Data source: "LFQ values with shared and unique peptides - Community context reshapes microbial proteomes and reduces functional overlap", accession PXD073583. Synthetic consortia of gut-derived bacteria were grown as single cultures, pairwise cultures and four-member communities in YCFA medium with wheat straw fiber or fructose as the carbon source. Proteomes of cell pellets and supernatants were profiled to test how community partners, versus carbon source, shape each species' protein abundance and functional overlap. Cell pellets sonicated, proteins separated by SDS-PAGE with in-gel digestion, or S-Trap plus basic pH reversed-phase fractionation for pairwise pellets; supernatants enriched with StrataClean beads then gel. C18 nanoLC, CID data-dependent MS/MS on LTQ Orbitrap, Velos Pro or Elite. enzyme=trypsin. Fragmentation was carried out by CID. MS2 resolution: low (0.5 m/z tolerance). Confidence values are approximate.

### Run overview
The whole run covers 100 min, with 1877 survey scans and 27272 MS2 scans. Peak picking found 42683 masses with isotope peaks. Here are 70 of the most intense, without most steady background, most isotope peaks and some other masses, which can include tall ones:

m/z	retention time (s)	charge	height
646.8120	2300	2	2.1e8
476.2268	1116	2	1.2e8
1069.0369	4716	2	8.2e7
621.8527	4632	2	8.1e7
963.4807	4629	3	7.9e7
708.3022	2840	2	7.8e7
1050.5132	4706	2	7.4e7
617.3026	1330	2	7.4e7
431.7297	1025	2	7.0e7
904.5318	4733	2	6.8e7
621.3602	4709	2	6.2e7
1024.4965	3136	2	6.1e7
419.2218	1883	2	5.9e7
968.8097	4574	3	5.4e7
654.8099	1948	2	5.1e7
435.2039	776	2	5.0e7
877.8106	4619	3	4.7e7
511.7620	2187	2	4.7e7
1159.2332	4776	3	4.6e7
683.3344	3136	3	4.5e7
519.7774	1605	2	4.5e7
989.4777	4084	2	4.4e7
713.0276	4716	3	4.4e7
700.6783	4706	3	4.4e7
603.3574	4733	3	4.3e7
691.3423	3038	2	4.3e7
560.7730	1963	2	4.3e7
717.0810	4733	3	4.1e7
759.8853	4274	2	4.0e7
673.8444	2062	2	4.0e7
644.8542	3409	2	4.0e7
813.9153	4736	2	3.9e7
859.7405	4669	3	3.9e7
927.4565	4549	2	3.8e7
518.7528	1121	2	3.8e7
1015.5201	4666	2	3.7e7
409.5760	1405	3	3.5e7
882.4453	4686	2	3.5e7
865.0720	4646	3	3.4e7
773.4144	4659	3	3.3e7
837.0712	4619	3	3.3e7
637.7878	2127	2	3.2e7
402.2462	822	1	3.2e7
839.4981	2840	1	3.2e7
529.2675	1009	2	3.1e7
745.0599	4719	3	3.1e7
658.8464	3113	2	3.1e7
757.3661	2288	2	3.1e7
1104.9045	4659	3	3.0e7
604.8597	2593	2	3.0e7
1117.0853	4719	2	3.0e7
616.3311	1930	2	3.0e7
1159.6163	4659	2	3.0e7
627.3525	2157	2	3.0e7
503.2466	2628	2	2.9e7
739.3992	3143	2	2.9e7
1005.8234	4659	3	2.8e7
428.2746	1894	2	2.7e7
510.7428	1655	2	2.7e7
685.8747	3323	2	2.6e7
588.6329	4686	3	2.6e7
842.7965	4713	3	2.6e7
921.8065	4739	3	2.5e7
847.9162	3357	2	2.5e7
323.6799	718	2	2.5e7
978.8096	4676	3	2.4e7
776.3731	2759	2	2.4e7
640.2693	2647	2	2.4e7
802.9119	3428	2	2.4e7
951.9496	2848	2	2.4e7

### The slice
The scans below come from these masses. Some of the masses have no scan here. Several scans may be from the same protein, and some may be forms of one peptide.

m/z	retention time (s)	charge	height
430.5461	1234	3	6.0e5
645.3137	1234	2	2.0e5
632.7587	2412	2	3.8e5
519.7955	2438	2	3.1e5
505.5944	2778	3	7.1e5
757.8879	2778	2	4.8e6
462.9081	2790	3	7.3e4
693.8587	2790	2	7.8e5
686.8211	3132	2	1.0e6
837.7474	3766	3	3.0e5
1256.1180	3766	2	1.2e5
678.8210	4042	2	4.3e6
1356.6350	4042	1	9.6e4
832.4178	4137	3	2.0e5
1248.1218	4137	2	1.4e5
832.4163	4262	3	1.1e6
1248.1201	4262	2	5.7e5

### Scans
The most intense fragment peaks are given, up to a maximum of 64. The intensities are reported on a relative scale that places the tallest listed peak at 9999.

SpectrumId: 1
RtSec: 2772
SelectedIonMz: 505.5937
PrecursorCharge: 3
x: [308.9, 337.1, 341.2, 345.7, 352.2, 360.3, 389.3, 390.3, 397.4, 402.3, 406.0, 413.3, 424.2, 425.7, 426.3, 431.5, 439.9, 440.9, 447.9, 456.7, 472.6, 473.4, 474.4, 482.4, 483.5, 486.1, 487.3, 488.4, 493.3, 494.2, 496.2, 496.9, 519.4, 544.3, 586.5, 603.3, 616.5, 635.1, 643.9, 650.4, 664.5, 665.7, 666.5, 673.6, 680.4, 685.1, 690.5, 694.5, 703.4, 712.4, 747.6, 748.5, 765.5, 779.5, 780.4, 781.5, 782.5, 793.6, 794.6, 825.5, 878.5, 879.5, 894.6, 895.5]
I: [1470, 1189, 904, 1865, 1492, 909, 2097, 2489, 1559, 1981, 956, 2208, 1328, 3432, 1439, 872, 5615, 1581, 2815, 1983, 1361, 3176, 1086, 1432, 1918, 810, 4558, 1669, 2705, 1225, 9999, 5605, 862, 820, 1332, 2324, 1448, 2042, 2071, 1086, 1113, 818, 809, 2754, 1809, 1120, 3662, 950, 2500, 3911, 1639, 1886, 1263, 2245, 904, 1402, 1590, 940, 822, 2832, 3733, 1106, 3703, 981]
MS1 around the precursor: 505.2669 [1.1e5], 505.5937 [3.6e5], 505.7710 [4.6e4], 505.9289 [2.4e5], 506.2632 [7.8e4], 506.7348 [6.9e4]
Potential peptides:
1) LDADTPVISVDNKQ, 90%
Fragment ions: 389.3 [y3] | 402.3 [y7^2+] | 413.3 [b8^2+] | 603.3 [y5] | 643.9 [y12^2+] | 685.1 [b13^2+] | 690.5 [y6] | 712.4 [b7] | 825.5 [b8]

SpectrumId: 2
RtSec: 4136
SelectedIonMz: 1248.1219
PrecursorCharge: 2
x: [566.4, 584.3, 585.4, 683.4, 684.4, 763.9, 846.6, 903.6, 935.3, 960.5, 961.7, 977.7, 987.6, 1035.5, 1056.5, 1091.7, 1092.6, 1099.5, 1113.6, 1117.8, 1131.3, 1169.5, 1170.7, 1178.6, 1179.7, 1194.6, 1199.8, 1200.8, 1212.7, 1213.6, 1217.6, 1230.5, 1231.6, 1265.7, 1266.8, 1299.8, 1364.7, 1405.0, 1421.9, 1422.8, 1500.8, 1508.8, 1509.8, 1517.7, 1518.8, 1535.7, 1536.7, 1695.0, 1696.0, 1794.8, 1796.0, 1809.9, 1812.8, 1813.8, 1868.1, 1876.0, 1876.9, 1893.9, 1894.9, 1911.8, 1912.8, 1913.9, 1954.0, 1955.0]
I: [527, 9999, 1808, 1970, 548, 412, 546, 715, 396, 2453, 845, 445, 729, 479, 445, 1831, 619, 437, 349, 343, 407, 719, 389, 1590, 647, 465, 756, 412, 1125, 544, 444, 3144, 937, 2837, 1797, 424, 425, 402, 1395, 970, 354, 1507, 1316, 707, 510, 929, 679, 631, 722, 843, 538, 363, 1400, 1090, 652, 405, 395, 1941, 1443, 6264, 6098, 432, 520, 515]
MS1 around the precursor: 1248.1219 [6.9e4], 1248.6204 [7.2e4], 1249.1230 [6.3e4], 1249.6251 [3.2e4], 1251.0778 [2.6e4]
Potential peptides:
1) VTIIDSGN[+0.9840]GESGVSSMGGYVPGVLAK, 95%
Fragment ions: 566.4 [y6-18] | 584.3 [y6] | 585.4 [y6 M+1] | 683.4 [y7] | 684.4 [y7 M+1] | 846.6 [y8] | 903.6 [y9] | 960.5 [y10] | 987.6 [b10] | 1056.5 [b11-18] | 1091.7 [y11 or y23^2+] | 1113.6 [b12-18] | 1178.6 [y12] | 1179.7 [y12 M+1] | 1212.7 [b13-18] | 1230.5 [b13] | 1231.6 [b13 M+1] | 1265.7 [y13] | 1266.8 [y13 M+1] | 1299.8 [b14-18] | 1364.7 [y14] | 1421.9 [y15] | 1422.8 [y15 M+1] | 1508.8 [y16] | 1509.8 [y16 M+1] | 1517.7 [b16-18] | 1535.7 [b16] | 1536.7 [b16 M+1] | 1794.8 [b19-18] | 1796.0 [b19-18 M+1] | 1809.9 [y19] | 1812.8 [b19] | 1813.8 [b19 M+1] | 1893.9 [b20-18] | 1894.9 [b20-18 M+1] | 1911.8 [b20] | 1912.8 [b20 M+1] | 1954.0 [y21] | 1955.0 [y21 M+1]

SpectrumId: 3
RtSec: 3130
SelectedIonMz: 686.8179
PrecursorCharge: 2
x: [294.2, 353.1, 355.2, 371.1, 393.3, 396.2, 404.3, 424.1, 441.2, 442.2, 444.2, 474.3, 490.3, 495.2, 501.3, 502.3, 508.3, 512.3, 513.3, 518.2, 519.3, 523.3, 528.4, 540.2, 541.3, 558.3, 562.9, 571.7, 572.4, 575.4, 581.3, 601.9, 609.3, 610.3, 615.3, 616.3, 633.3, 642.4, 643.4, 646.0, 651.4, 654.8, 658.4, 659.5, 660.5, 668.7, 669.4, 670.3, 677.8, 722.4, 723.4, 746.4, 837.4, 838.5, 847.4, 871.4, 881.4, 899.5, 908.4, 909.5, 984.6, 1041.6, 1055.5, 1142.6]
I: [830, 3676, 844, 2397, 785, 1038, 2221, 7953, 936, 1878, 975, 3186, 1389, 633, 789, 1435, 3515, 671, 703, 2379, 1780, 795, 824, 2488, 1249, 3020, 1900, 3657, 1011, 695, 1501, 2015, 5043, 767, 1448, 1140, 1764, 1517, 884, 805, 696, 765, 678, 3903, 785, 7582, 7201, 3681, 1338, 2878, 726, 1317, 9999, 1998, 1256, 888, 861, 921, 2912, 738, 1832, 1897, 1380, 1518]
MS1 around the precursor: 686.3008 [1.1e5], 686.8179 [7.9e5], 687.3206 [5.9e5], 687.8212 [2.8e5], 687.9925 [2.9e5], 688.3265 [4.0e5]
Potential peptides:
1) ETTGFDLTDVM[+15.9949]K, 99%
Fragment ions: 294.2 [y2] | 371.1 [b4-18] | 393.3 [y3] | 490.3 [y4-18] | 508.3 [y4] | 512.3 [y9-18^2+] | 518.2 [b5-18] | 571.7 [y10^2+] | 609.3 [y5] | 610.3 [y5 M+1] | 633.3 [b6-18] | 651.4 [b6] | 677.8 [precursor-18^2+] | 722.4 [y6] | 723.4 [y6 M+1] | 746.4 [b7-18] | 837.4 [y7] | 838.5 [y7 M+1] | 847.4 [b8-18] | 984.6 [y8] | 1041.6 [y9] | 1142.6 [y10]

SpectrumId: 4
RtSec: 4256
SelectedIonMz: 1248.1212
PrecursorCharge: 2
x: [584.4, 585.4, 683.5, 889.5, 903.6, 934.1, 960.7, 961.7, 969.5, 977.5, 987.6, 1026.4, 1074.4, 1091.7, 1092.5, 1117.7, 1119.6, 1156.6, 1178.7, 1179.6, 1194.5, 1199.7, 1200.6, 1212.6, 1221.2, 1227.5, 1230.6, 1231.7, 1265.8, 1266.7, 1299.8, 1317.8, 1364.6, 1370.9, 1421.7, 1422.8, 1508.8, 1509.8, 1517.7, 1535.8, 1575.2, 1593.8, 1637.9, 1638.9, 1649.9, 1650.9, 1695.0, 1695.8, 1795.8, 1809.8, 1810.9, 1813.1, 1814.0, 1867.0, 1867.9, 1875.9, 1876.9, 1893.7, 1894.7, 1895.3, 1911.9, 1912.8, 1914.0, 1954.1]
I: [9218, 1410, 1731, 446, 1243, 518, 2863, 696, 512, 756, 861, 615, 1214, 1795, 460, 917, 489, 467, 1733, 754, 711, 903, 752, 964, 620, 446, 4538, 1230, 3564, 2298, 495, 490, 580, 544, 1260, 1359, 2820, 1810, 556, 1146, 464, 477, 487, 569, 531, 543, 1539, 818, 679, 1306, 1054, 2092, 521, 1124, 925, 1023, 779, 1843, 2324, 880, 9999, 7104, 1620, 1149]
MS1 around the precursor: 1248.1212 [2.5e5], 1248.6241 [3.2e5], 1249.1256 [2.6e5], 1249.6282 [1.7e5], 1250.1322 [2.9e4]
Same precursor as scan 2, but 2 min later. Recurring here: scan 2's y10, y12, y13, y14, y15, y16, y19 and y21.
Potential peptides:
1) VTIIDSGN[+0.9840]GESGVSSMGGYVPGVLAK, 95%
Fragment ions: 584.4 [y6] | 585.4 [y6 M+1] | 683.5 [y7] | 903.6 [y9] | 934.1 [y20^2+] | 960.7 [y10] | 961.7 [y10 M+1] | 969.5 [b10-18] | 977.5 [y21^2+] | 987.6 [b10] | 1074.4 [b11] | 1091.7 [y11] | 1092.5 [y11 M+1] | 1178.7 [y12] | 1179.6 [y12 M+1] | 1212.6 [b13-18] | 1230.6 [b13] | 1231.7 [b13 M+1] | 1265.8 [y13] | 1266.7 [y13 M+1] | 1299.8 [b14-18] | 1317.8 [b14] | 1364.6 [y14] | 1421.7 [y15] | 1422.8 [y15 M+1] | 1508.8 [y16] | 1509.8 [y16 M+1] | 1517.7 [b16-18] | 1535.8 [b16] | 1637.9 [y17] | 1638.9 [y17 M+1] | 1649.9 [b18] | 1650.9 [b18 M+1] | 1695.0 [y18] | 1695.8 [y18 M+1] | 1795.8 [b19-17] | 1809.8 [y19] | 1810.9 [y19 M+1] | 1813.1 [b19] | 1814.0 [b19 M+1] | 1867.0 [y20] | 1867.9 [y20 M+1] | 1893.7 [b20-18] | 1894.7 [b20-18 M+1] | 1911.9 [b20] | 1912.8 [b20 M+1] | 1954.1 [y21]

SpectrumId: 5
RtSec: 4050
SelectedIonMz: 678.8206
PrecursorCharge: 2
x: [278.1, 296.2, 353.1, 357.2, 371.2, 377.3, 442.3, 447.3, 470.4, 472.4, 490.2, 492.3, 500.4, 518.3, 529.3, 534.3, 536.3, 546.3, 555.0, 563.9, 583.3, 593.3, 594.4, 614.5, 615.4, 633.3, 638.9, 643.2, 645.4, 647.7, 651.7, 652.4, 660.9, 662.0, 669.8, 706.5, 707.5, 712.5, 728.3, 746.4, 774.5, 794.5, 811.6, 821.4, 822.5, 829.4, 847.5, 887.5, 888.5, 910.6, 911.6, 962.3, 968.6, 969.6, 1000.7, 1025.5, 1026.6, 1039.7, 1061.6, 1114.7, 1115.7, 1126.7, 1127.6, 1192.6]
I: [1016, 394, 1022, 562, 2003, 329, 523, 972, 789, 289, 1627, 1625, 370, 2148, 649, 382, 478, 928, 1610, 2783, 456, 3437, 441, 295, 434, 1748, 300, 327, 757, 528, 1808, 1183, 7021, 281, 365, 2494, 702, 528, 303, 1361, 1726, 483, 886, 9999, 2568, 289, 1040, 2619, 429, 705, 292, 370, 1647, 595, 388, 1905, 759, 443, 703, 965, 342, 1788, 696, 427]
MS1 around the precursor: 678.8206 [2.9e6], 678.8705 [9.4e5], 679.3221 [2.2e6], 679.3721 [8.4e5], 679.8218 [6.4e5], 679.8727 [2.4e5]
Relative to scan 3, the neutral mass is about 15.99 Da lighter. Moved by the same mass: that scan's y2 to 278.1, y3 to 377.3, y4 to 492.3, y5 to 593.3, y6 to 706.5.
Potential peptides:
1) ETTGFDLTDVMK, 99%
Fragment ions: 278.1 [y2] | 371.2 [b4-18] | 377.3 [y3] | 492.3 [y4] | 518.3 [b5-18] | 536.3 [b5] | 555.0 [y10-18^2+] | 563.9 [y10^2+] | 593.3 [y5] | 594.4 [y5 M+1] | 614.5 [y11^2+] | 633.3 [b6-18] | 706.5 [y6] | 707.5 [y6 M+1] | 746.4 [b7-18] | 821.4 [y7] | 822.5 [y7 M+1] | 847.5 [b8-18] | 968.6 [y8] | 969.6 [y8 M+1] | 1025.5 [y9] | 1026.6 [y9 M+1] | 1061.6 [b10-18] | 1126.7 [y10] | 1127.6 [y10 M+1] | 1192.6 [b11-18]

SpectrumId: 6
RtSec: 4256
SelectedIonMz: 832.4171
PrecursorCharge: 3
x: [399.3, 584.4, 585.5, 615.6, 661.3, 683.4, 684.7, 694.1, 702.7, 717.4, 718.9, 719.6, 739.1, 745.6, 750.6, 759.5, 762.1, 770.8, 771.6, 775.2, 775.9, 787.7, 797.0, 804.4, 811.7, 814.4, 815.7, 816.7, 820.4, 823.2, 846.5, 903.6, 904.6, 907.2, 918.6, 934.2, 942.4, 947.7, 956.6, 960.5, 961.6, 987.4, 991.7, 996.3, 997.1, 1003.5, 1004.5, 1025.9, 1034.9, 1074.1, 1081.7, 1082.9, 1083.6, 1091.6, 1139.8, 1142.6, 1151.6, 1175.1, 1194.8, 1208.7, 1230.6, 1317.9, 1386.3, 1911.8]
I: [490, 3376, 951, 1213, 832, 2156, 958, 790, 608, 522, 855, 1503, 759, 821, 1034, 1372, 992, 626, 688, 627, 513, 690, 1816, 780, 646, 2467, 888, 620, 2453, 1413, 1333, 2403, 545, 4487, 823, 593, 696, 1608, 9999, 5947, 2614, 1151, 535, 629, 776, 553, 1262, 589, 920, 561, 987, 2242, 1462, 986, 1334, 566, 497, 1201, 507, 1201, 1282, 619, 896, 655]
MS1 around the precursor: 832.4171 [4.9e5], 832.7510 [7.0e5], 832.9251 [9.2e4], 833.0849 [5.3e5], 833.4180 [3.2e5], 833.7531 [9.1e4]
Same neutral mass as scan 2, in a different charge state, but 2 min later. The peaks in common include that scan's b10, b13, b20, y6, y7, y8, y9 and y10.
Potential peptides:
1) VTIIDSGN[+0.9840]GESGVSSMGGYVPGVLAK, 80%
Fragment ions: 399.3 [a4] | 584.4 [y6] | 585.5 [y6 M+1] | 615.6 [b13^2+] | 683.4 [y7] | 694.1 [b15-18^2+] | 759.5 [b16-18^2+] | 797.0 [b17^2+] | 846.5 [y8] | 903.6 [y9] | 904.6 [y9 M+1] | 907.2 [b19^2+] | 934.2 [y20^2+] | 947.7 [b20-18^2+] | 956.6 [b20^2+] | 960.5 [y10] | 961.6 [y10 M+1] | 987.4 [b10] | 1025.9 [y22-18^2+] | 1034.9 [y22^2+] | 1074.1 [b23-18^2+] | 1091.6 [y11] | 1139.8 [b24^2+] | 1175.1 [b25^2+] | 1230.6 [b13] | 1911.8 [b20]

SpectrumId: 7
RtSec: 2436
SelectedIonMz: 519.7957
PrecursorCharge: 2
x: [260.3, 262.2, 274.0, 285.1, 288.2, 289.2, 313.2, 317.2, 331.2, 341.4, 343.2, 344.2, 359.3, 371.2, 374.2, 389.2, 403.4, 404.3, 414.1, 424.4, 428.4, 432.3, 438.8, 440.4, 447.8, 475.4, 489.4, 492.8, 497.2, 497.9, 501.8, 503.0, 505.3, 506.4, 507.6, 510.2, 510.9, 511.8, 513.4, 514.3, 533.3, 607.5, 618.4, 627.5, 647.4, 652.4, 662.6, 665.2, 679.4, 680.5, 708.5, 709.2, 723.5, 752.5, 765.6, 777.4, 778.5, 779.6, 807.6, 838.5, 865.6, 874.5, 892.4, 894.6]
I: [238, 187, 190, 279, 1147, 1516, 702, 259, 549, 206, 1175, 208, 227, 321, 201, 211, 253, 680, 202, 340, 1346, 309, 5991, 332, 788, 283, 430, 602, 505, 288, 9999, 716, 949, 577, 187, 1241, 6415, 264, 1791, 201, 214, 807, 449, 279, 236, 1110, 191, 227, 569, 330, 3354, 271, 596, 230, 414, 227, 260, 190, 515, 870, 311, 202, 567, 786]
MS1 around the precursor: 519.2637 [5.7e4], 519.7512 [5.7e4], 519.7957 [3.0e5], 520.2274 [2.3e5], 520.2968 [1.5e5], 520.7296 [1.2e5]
Potential peptides:
1) GSSVTTFVIK, 99%
Fragment ions: 260.3 [y2] | 313.2 [b4-18] | 331.2 [b4] | 359.3 [y3] | 432.3 [b5] | 438.8 [y8-18^2+] | 489.4 [y4-17] | 505.3 [a6] | 510.9 [precursor-18^2+] | 533.3 [b6] | 607.5 [y5] | 652.4 [a7] | 708.5 [y6] | 807.6 [y7] | 874.5 [b9-18] | 892.4 [b9] | 894.6 [y8]

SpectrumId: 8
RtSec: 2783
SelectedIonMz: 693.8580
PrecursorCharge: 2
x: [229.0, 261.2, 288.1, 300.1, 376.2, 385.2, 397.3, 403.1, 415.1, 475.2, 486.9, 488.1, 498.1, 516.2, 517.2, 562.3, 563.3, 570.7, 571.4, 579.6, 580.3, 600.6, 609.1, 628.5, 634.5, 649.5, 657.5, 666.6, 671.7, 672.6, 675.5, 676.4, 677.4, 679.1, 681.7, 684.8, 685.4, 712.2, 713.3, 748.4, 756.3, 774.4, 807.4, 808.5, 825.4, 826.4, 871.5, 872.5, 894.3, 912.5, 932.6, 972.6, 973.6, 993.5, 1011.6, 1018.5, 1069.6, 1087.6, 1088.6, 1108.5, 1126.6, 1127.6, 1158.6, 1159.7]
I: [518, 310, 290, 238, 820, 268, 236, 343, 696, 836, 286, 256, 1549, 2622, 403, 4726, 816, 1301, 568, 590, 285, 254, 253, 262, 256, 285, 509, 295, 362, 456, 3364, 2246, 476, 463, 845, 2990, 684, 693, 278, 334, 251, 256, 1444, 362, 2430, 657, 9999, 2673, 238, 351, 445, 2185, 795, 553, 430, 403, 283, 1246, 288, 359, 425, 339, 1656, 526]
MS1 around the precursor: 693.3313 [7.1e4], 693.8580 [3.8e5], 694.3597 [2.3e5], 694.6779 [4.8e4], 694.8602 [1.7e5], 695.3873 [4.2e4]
Relative to scan 1, this peptide measures about 128.06 Da lighter. Shared peaks include that scan's b7 and b8. Shifted by that mass: that scan's y3 to 261.2 (y2 here), y5 to 475.2 (y4 here), y6 to 562.3 (y5 here).
Potential peptides:
1) LDADTPVISVDNK, 99%
Fragment ions: 229.0 [b2] | 261.2 [y2] | 300.1 [b3] | 376.2 [y3] | 397.3 [b4-18] | 415.1 [b4] | 475.2 [y4] | 498.1 [b5-18] | 516.2 [b5] | 517.2 [b5 M+1] | 562.3 [y5] | 563.3 [y5 M+1] | 570.7 [y11-18^2+] | 675.5 [y6] | 684.8 [precursor-18^2+] | 712.2 [b7] | 713.3 [b7 M+1] | 774.4 [y7] | 807.4 [b8-18] | 808.5 [b8-18 M+1] | 825.4 [b8] | 826.4 [b8 M+1] | 871.5 [y8] | 872.5 [y8 M+1] | 912.5 [b9] | 972.6 [y9] | 973.6 [y9 M+1] | 993.5 [b10-18] | 1011.6 [b10] | 1069.6 [y10-18] | 1087.6 [y10] | 1088.6 [y10 M+1] | 1108.5 [b11-18] | 1126.6 [b11] | 1127.6 [b11 M+1] | 1158.6 [y11] | 1159.7 [y11 M+1]

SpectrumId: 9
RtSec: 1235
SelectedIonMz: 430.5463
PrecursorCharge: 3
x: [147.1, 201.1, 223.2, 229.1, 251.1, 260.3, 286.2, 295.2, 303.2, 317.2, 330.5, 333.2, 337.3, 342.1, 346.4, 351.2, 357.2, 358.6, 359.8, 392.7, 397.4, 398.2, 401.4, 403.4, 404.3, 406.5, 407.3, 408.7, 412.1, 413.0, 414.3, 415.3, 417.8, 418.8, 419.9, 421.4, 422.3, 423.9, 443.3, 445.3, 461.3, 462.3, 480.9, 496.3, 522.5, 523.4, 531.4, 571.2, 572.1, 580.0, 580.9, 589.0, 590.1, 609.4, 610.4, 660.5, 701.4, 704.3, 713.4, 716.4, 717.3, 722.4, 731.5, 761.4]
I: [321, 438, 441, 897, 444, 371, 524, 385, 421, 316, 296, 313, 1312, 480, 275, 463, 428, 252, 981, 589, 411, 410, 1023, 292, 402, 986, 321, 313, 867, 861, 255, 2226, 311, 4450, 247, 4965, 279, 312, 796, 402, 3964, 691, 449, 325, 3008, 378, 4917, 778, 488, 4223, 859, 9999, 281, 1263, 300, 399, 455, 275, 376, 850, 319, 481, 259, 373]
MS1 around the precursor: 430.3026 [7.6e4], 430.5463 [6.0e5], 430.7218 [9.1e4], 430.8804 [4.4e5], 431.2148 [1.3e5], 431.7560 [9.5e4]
Potential peptides:
1) IDTHAYQGTQR, 99%
Fragment ions: 229.1 [b2] | 303.2 [y2] | 404.3 [y3] | 406.5 [b7-18^2+ or b7-17^2+] | 412.1 [y7^2+] | 415.3 [b7^2+] | 461.3 [y4] | 462.3 [y4 M+1] | 531.4 [y9^2+] | 589.0 [y10^2+]

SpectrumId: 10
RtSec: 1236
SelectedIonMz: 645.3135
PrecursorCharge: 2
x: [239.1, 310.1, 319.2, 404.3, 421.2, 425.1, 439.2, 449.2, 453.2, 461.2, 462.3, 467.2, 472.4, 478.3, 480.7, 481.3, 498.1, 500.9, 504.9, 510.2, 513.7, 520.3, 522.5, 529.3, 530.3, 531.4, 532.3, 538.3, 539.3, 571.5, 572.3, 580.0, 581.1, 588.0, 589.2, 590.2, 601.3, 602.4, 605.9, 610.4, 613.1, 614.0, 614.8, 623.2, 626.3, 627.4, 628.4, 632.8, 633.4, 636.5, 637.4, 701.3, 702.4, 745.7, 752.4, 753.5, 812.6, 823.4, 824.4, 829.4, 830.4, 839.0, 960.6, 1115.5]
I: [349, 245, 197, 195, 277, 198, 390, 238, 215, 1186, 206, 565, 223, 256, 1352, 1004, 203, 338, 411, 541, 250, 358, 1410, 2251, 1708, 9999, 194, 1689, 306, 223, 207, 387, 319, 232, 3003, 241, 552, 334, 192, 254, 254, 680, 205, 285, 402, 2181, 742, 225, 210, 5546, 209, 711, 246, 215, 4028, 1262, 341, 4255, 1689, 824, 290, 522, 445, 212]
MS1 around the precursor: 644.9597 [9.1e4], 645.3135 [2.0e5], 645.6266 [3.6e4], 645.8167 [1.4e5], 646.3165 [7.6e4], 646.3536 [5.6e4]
The same neutral mass as scan 9, at another charge and at about the same time. Recurring here: that scan's y3, y4 and y9^2+.
Potential peptides:
1) IDTHAYQGTQR, 99%
Fragment ions: 404.3 [y3] | 439.2 [a4] | 449.2 [b4-18] | 461.2 [y4] | 462.3 [y4 M+1] | 467.2 [b4] | 480.7 [y8^2+] | 520.3 [b5-18] | 522.5 [y9-18^2+] | 531.4 [y9^2+] | 538.3 [b5] | 539.3 [b5 M+1] | 589.2 [y5] | 590.2 [y5 M+1] | 636.5 [precursor-18^2+] | 701.3 [b6] | 702.4 [b6 M+1] | 752.4 [y6] | 753.5 [y6 M+1] | 823.4 [y7] | 824.4 [y7 M+1] | 829.4 [b7] | 830.4 [b7 M+1] | 960.6 [y8] | 1115.5 [b10]

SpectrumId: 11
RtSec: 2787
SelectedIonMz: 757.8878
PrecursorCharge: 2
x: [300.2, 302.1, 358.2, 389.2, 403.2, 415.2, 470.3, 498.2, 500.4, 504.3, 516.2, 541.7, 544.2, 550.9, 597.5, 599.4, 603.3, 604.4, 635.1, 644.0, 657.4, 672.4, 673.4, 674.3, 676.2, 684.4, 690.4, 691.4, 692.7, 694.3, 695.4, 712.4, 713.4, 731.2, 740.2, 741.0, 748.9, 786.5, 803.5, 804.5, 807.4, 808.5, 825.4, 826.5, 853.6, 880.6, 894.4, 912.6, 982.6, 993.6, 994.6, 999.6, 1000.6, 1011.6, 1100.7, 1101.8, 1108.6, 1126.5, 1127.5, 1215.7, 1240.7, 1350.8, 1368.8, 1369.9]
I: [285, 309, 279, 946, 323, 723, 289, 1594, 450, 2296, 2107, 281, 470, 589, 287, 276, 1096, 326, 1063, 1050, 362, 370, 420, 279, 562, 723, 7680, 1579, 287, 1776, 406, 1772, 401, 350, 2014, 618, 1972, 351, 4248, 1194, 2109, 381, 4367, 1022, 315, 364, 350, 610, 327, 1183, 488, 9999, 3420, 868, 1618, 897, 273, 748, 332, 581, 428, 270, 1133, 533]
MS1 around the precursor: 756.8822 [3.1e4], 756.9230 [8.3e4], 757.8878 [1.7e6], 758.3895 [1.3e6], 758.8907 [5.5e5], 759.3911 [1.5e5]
Same neutral mass as scan 1, in a different charge state and at about the same time. Recurring here: scan 1's b7, b8, y3, y5, y6 and y12^2+.
Potential peptides:
1) LDADTPVISVDNKQ, 99%
Fragment ions: 300.2 [b3] | 389.2 [y3] | 415.2 [b4] | 498.2 [b5-18] | 500.4 [y9^2+] | 504.3 [y4] | 516.2 [b5] | 550.9 [y10^2+] | 603.3 [y5] | 604.4 [y5 M+1] | 635.1 [y12-18^2+] | 644.0 [y12^2+] | 672.4 [y6-18] | 673.4 [y6-17] | 684.4 [a7] | 690.4 [y6] | 691.4 [y6 M+1] | 694.3 [b7-18] | 695.4 [b7-18 M+1] | 712.4 [b7] | 713.4 [b7 M+1] | 748.9 [precursor-18^2+] | 786.5 [y7-17] | 803.5 [y7] | 804.5 [y7 M+1] | 807.4 [b8-18] | 825.4 [b8] | 826.5 [b8 M+1] | 912.6 [b9] | 982.6 [y9-17] | 993.6 [b10-18] | 999.6 [y9] | 1000.6 [y9 M+1] | 1011.6 [b10] | 1100.7 [y10] | 1101.8 [y10 M+1] | 1108.6 [b11-18] | 1126.5 [b11] | 1127.5 [b11 M+1] | 1215.7 [y11] | 1240.7 [b12] | 1350.8 [b13-18] | 1368.8 [b13] | 1369.9 [b13 M+1]

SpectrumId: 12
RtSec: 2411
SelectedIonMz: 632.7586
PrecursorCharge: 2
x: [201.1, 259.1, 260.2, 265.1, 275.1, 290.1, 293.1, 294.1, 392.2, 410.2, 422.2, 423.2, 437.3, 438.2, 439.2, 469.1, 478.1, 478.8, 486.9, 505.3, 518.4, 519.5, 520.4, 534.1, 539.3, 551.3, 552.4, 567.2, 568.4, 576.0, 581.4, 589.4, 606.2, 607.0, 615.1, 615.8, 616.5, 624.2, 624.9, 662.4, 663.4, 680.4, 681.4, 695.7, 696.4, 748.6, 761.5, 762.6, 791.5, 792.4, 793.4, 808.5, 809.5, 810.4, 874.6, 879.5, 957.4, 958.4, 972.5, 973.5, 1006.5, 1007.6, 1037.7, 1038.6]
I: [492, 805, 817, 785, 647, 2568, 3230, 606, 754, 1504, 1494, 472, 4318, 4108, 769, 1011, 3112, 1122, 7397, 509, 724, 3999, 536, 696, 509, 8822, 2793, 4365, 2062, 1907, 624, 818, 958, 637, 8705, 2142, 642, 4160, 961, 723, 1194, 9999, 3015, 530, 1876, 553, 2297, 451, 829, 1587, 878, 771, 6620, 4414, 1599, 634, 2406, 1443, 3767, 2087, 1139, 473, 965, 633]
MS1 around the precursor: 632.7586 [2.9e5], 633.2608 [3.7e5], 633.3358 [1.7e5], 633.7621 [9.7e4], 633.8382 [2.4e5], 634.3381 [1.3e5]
Potential peptides:
1) EYYEENFDR, 99%
Fragment ions: 265.1 [a2] | 275.1 [b2-18] | 290.1 [y2] | 293.1 [b2] | 437.3 [y3] | 486.9 [y7^2+] | 551.3 [y4] | 552.4 [y4 M+1] | 624.2 [precursor-18^2+] | 662.4 [y5-18] | 680.4 [y5] | 681.4 [y5 M+1] | 696.4 [b5-18] | 791.5 [y6-18] | 792.4 [y6-17] | 793.4 [y6-17 M+1] | 809.5 [y6] | 810.4 [y6 M+1] | 957.4 [b7-18] | 972.5 [y7] | 973.5 [y7 M+1]

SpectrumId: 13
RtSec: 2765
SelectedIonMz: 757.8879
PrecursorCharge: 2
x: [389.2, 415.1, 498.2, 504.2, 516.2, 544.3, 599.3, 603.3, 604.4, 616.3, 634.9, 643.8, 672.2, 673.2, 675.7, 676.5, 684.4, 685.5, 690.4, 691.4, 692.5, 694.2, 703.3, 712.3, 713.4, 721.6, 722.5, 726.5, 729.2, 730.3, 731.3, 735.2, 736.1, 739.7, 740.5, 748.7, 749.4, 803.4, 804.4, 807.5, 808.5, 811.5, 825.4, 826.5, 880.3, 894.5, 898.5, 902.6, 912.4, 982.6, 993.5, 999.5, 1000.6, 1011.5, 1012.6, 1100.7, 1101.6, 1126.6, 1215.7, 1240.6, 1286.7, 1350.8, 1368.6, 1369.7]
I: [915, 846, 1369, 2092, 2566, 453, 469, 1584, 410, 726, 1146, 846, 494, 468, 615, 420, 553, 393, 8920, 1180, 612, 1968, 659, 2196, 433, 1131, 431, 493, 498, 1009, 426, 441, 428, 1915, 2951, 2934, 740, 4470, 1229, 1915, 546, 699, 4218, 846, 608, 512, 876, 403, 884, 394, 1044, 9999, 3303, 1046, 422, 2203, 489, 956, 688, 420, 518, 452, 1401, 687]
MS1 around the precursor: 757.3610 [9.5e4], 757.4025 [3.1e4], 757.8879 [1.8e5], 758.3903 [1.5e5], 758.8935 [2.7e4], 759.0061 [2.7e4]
The same precursor as scan 11 and at about the same time. Shared peaks include that scan's y4, y5, y6, y7, y9, y10, y11 and y12^2+.
Potential peptides:
1) LDADTPVISVDNKQ, 99%
Fragment ions: 389.2 [y3] | 415.1 [b4] | 498.2 [b5-18] | 504.2 [y4] | 516.2 [b5] | 603.3 [y5] | 604.4 [y5 M+1] | 634.9 [y12-18^2+] | 643.8 [y12^2+] | 672.2 [y6-18] | 684.4 [a7] | 690.4 [y6] | 691.4 [y6 M+1] | 712.3 [b7] | 713.4 [b7 M+1] | 803.4 [y7] | 804.4 [y7 M+1] | 807.5 [b8-18] | 808.5 [b8-18 M+1] | 825.4 [b8] | 826.5 [b8 M+1] | 894.5 [b9-18] | 902.6 [y8] | 912.4 [b9] | 993.5 [b10-18] | 999.5 [y9] | 1000.6 [y9 M+1] | 1011.5 [b10] | 1012.6 [b10 M+1] | 1100.7 [y10] | 1101.6 [y10 M+1] | 1126.6 [b11] | 1215.7 [y11] | 1240.6 [b12] | 1286.7 [y12] | 1350.8 [b13-18] | 1368.6 [b13] | 1369.7 [b13 M+1]

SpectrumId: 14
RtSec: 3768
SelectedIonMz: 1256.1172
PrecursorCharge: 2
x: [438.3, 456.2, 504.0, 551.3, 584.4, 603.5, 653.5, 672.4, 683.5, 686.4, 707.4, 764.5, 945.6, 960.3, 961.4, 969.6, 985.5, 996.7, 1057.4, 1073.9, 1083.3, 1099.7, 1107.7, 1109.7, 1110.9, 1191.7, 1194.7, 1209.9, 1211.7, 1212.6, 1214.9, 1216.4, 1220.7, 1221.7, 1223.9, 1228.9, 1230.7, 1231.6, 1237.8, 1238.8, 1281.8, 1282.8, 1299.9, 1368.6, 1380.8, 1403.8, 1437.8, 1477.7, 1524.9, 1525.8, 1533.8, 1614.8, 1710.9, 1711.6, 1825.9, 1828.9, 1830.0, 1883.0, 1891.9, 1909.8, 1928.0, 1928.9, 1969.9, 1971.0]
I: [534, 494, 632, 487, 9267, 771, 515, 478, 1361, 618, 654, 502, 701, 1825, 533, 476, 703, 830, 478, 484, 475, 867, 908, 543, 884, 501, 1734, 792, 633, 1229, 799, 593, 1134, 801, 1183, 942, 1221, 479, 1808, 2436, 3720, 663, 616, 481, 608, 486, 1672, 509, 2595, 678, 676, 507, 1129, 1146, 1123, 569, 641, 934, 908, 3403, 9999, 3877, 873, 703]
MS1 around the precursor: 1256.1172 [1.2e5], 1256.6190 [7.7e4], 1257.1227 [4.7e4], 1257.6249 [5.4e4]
Compared with scan 2, the neutral mass is about 15.99 Da heavier. The peaks in common include that scan's b13, y6 and y7. Shifted by that mass: scan 2's b19 to 1828.9, b20 to 1928.0, y12 to 1194.7, y13 to 1281.8, y14 to 1380.8.
Potential peptides:
1) VTIIDSGN[+0.9840]GESGVSSM[+15.9949]GGYVPGVLAK, 95%
Fragment ions: 584.4 [y6] | 683.5 [y7] | 686.4 [b7] | 969.6 [b10-18] | 985.5 [y21^2+] | 1099.7 [y23^2+] | 1107.7 [y11] | 1194.7 [y12] | 1212.6 [b13-18] | 1230.7 [b13] | 1231.6 [b13 M+1] | 1281.8 [y13] | 1282.8 [y13 M+1] | 1380.8 [y14] | 1437.8 [y15] | 1524.9 [y16] | 1525.8 [y16 M+1] | 1533.8 [b16-18] | 1710.9 [y18] | 1825.9 [y19] | 1828.9 [b19] | 1830.0 [b19 M+1] | 1883.0 [y20] | 1928.0 [b20] | 1928.9 [b20 M+1] | 1969.9 [y21] | 1971.0 [y21 M+1]

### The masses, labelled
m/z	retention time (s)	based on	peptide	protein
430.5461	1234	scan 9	IDTHAYQGTQR	O-Glycosyl hydrolase (A0A1M5U546)
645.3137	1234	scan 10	IDTHAYQGTQR	O-Glycosyl hydrolase (A0A1M5U546)
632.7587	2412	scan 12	EYYEENFDR	O-Glycosyl hydrolase (A0A1M5U546)
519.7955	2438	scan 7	GSSVTTFVIK	O-Glycosyl hydrolase (A0A1M5U546)
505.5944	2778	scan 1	LDADTPVISVDNKQ	Flotillin (A0A1M5QHN4)
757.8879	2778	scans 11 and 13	LDADTPVISVDNKQ	Flotillin (A0A1M5QHN4)
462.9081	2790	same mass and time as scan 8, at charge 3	LDADTPVISVDNK	Flotillin (A0A1M5QHN4)
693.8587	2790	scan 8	LDADTPVISVDNK	Flotillin (A0A1M5QHN4)
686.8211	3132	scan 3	ETTGFDLTDVM[+15.9949]K	Flotillin (A0A1M5QHN4)
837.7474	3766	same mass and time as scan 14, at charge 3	VTIIDSGN[+0.9840]GESGVSSM[+15.9949]GGYVPGVLAK	Flotillin (A0A1M5QHN4)
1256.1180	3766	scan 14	VTIIDSGN[+0.9840]GESGVSSM[+15.9949]GGYVPGVLAK	Flotillin (A0A1M5QHN4)
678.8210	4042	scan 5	ETTGFDLTDVMK	Flotillin (A0A1M5QHN4)
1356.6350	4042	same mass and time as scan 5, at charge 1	ETTGFDLTDVMK	Flotillin (A0A1M5QHN4)
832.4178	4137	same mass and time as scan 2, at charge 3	VTIIDSGN[+0.9840]GESGVSSMGGYVPGVLAK	Flotillin (A0A1M5QHN4)
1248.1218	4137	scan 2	VTIIDSGN[+0.9840]GESGVSSMGGYVPGVLAK	Flotillin (A0A1M5QHN4)
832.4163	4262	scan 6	VTIIDSGN[+0.9840]GESGVSSMGGYVPGVLAK (uncertain)	Flotillin (A0A1M5QHN4), if the peptide is right
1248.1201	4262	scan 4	VTIIDSGN[+0.9840]GESGVSSMGGYVPGVLAK	Flotillin (A0A1M5QHN4)

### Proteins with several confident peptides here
- Scans 1, 2, 3, 4, 5, 8, 11, 13 and 14: 4 peptides of Flotillin (SAMN02745229_00320, A0A1M5QHN4, Butyrivibrio fibrisolvens). These scans cover residues 429-454, 461-472 and 486-499 of its 499 residues. Scan 6 may belong here too.
- Scans 7, 9, 10 and 12: 3 peptides of O-Glycosyl hydrolase (SAMN02745229_00722, A0A1M5U546, Butyrivibrio fibrisolvens). These scans cover residues 175-183, 355-365 and 575-584 of its 584 residues.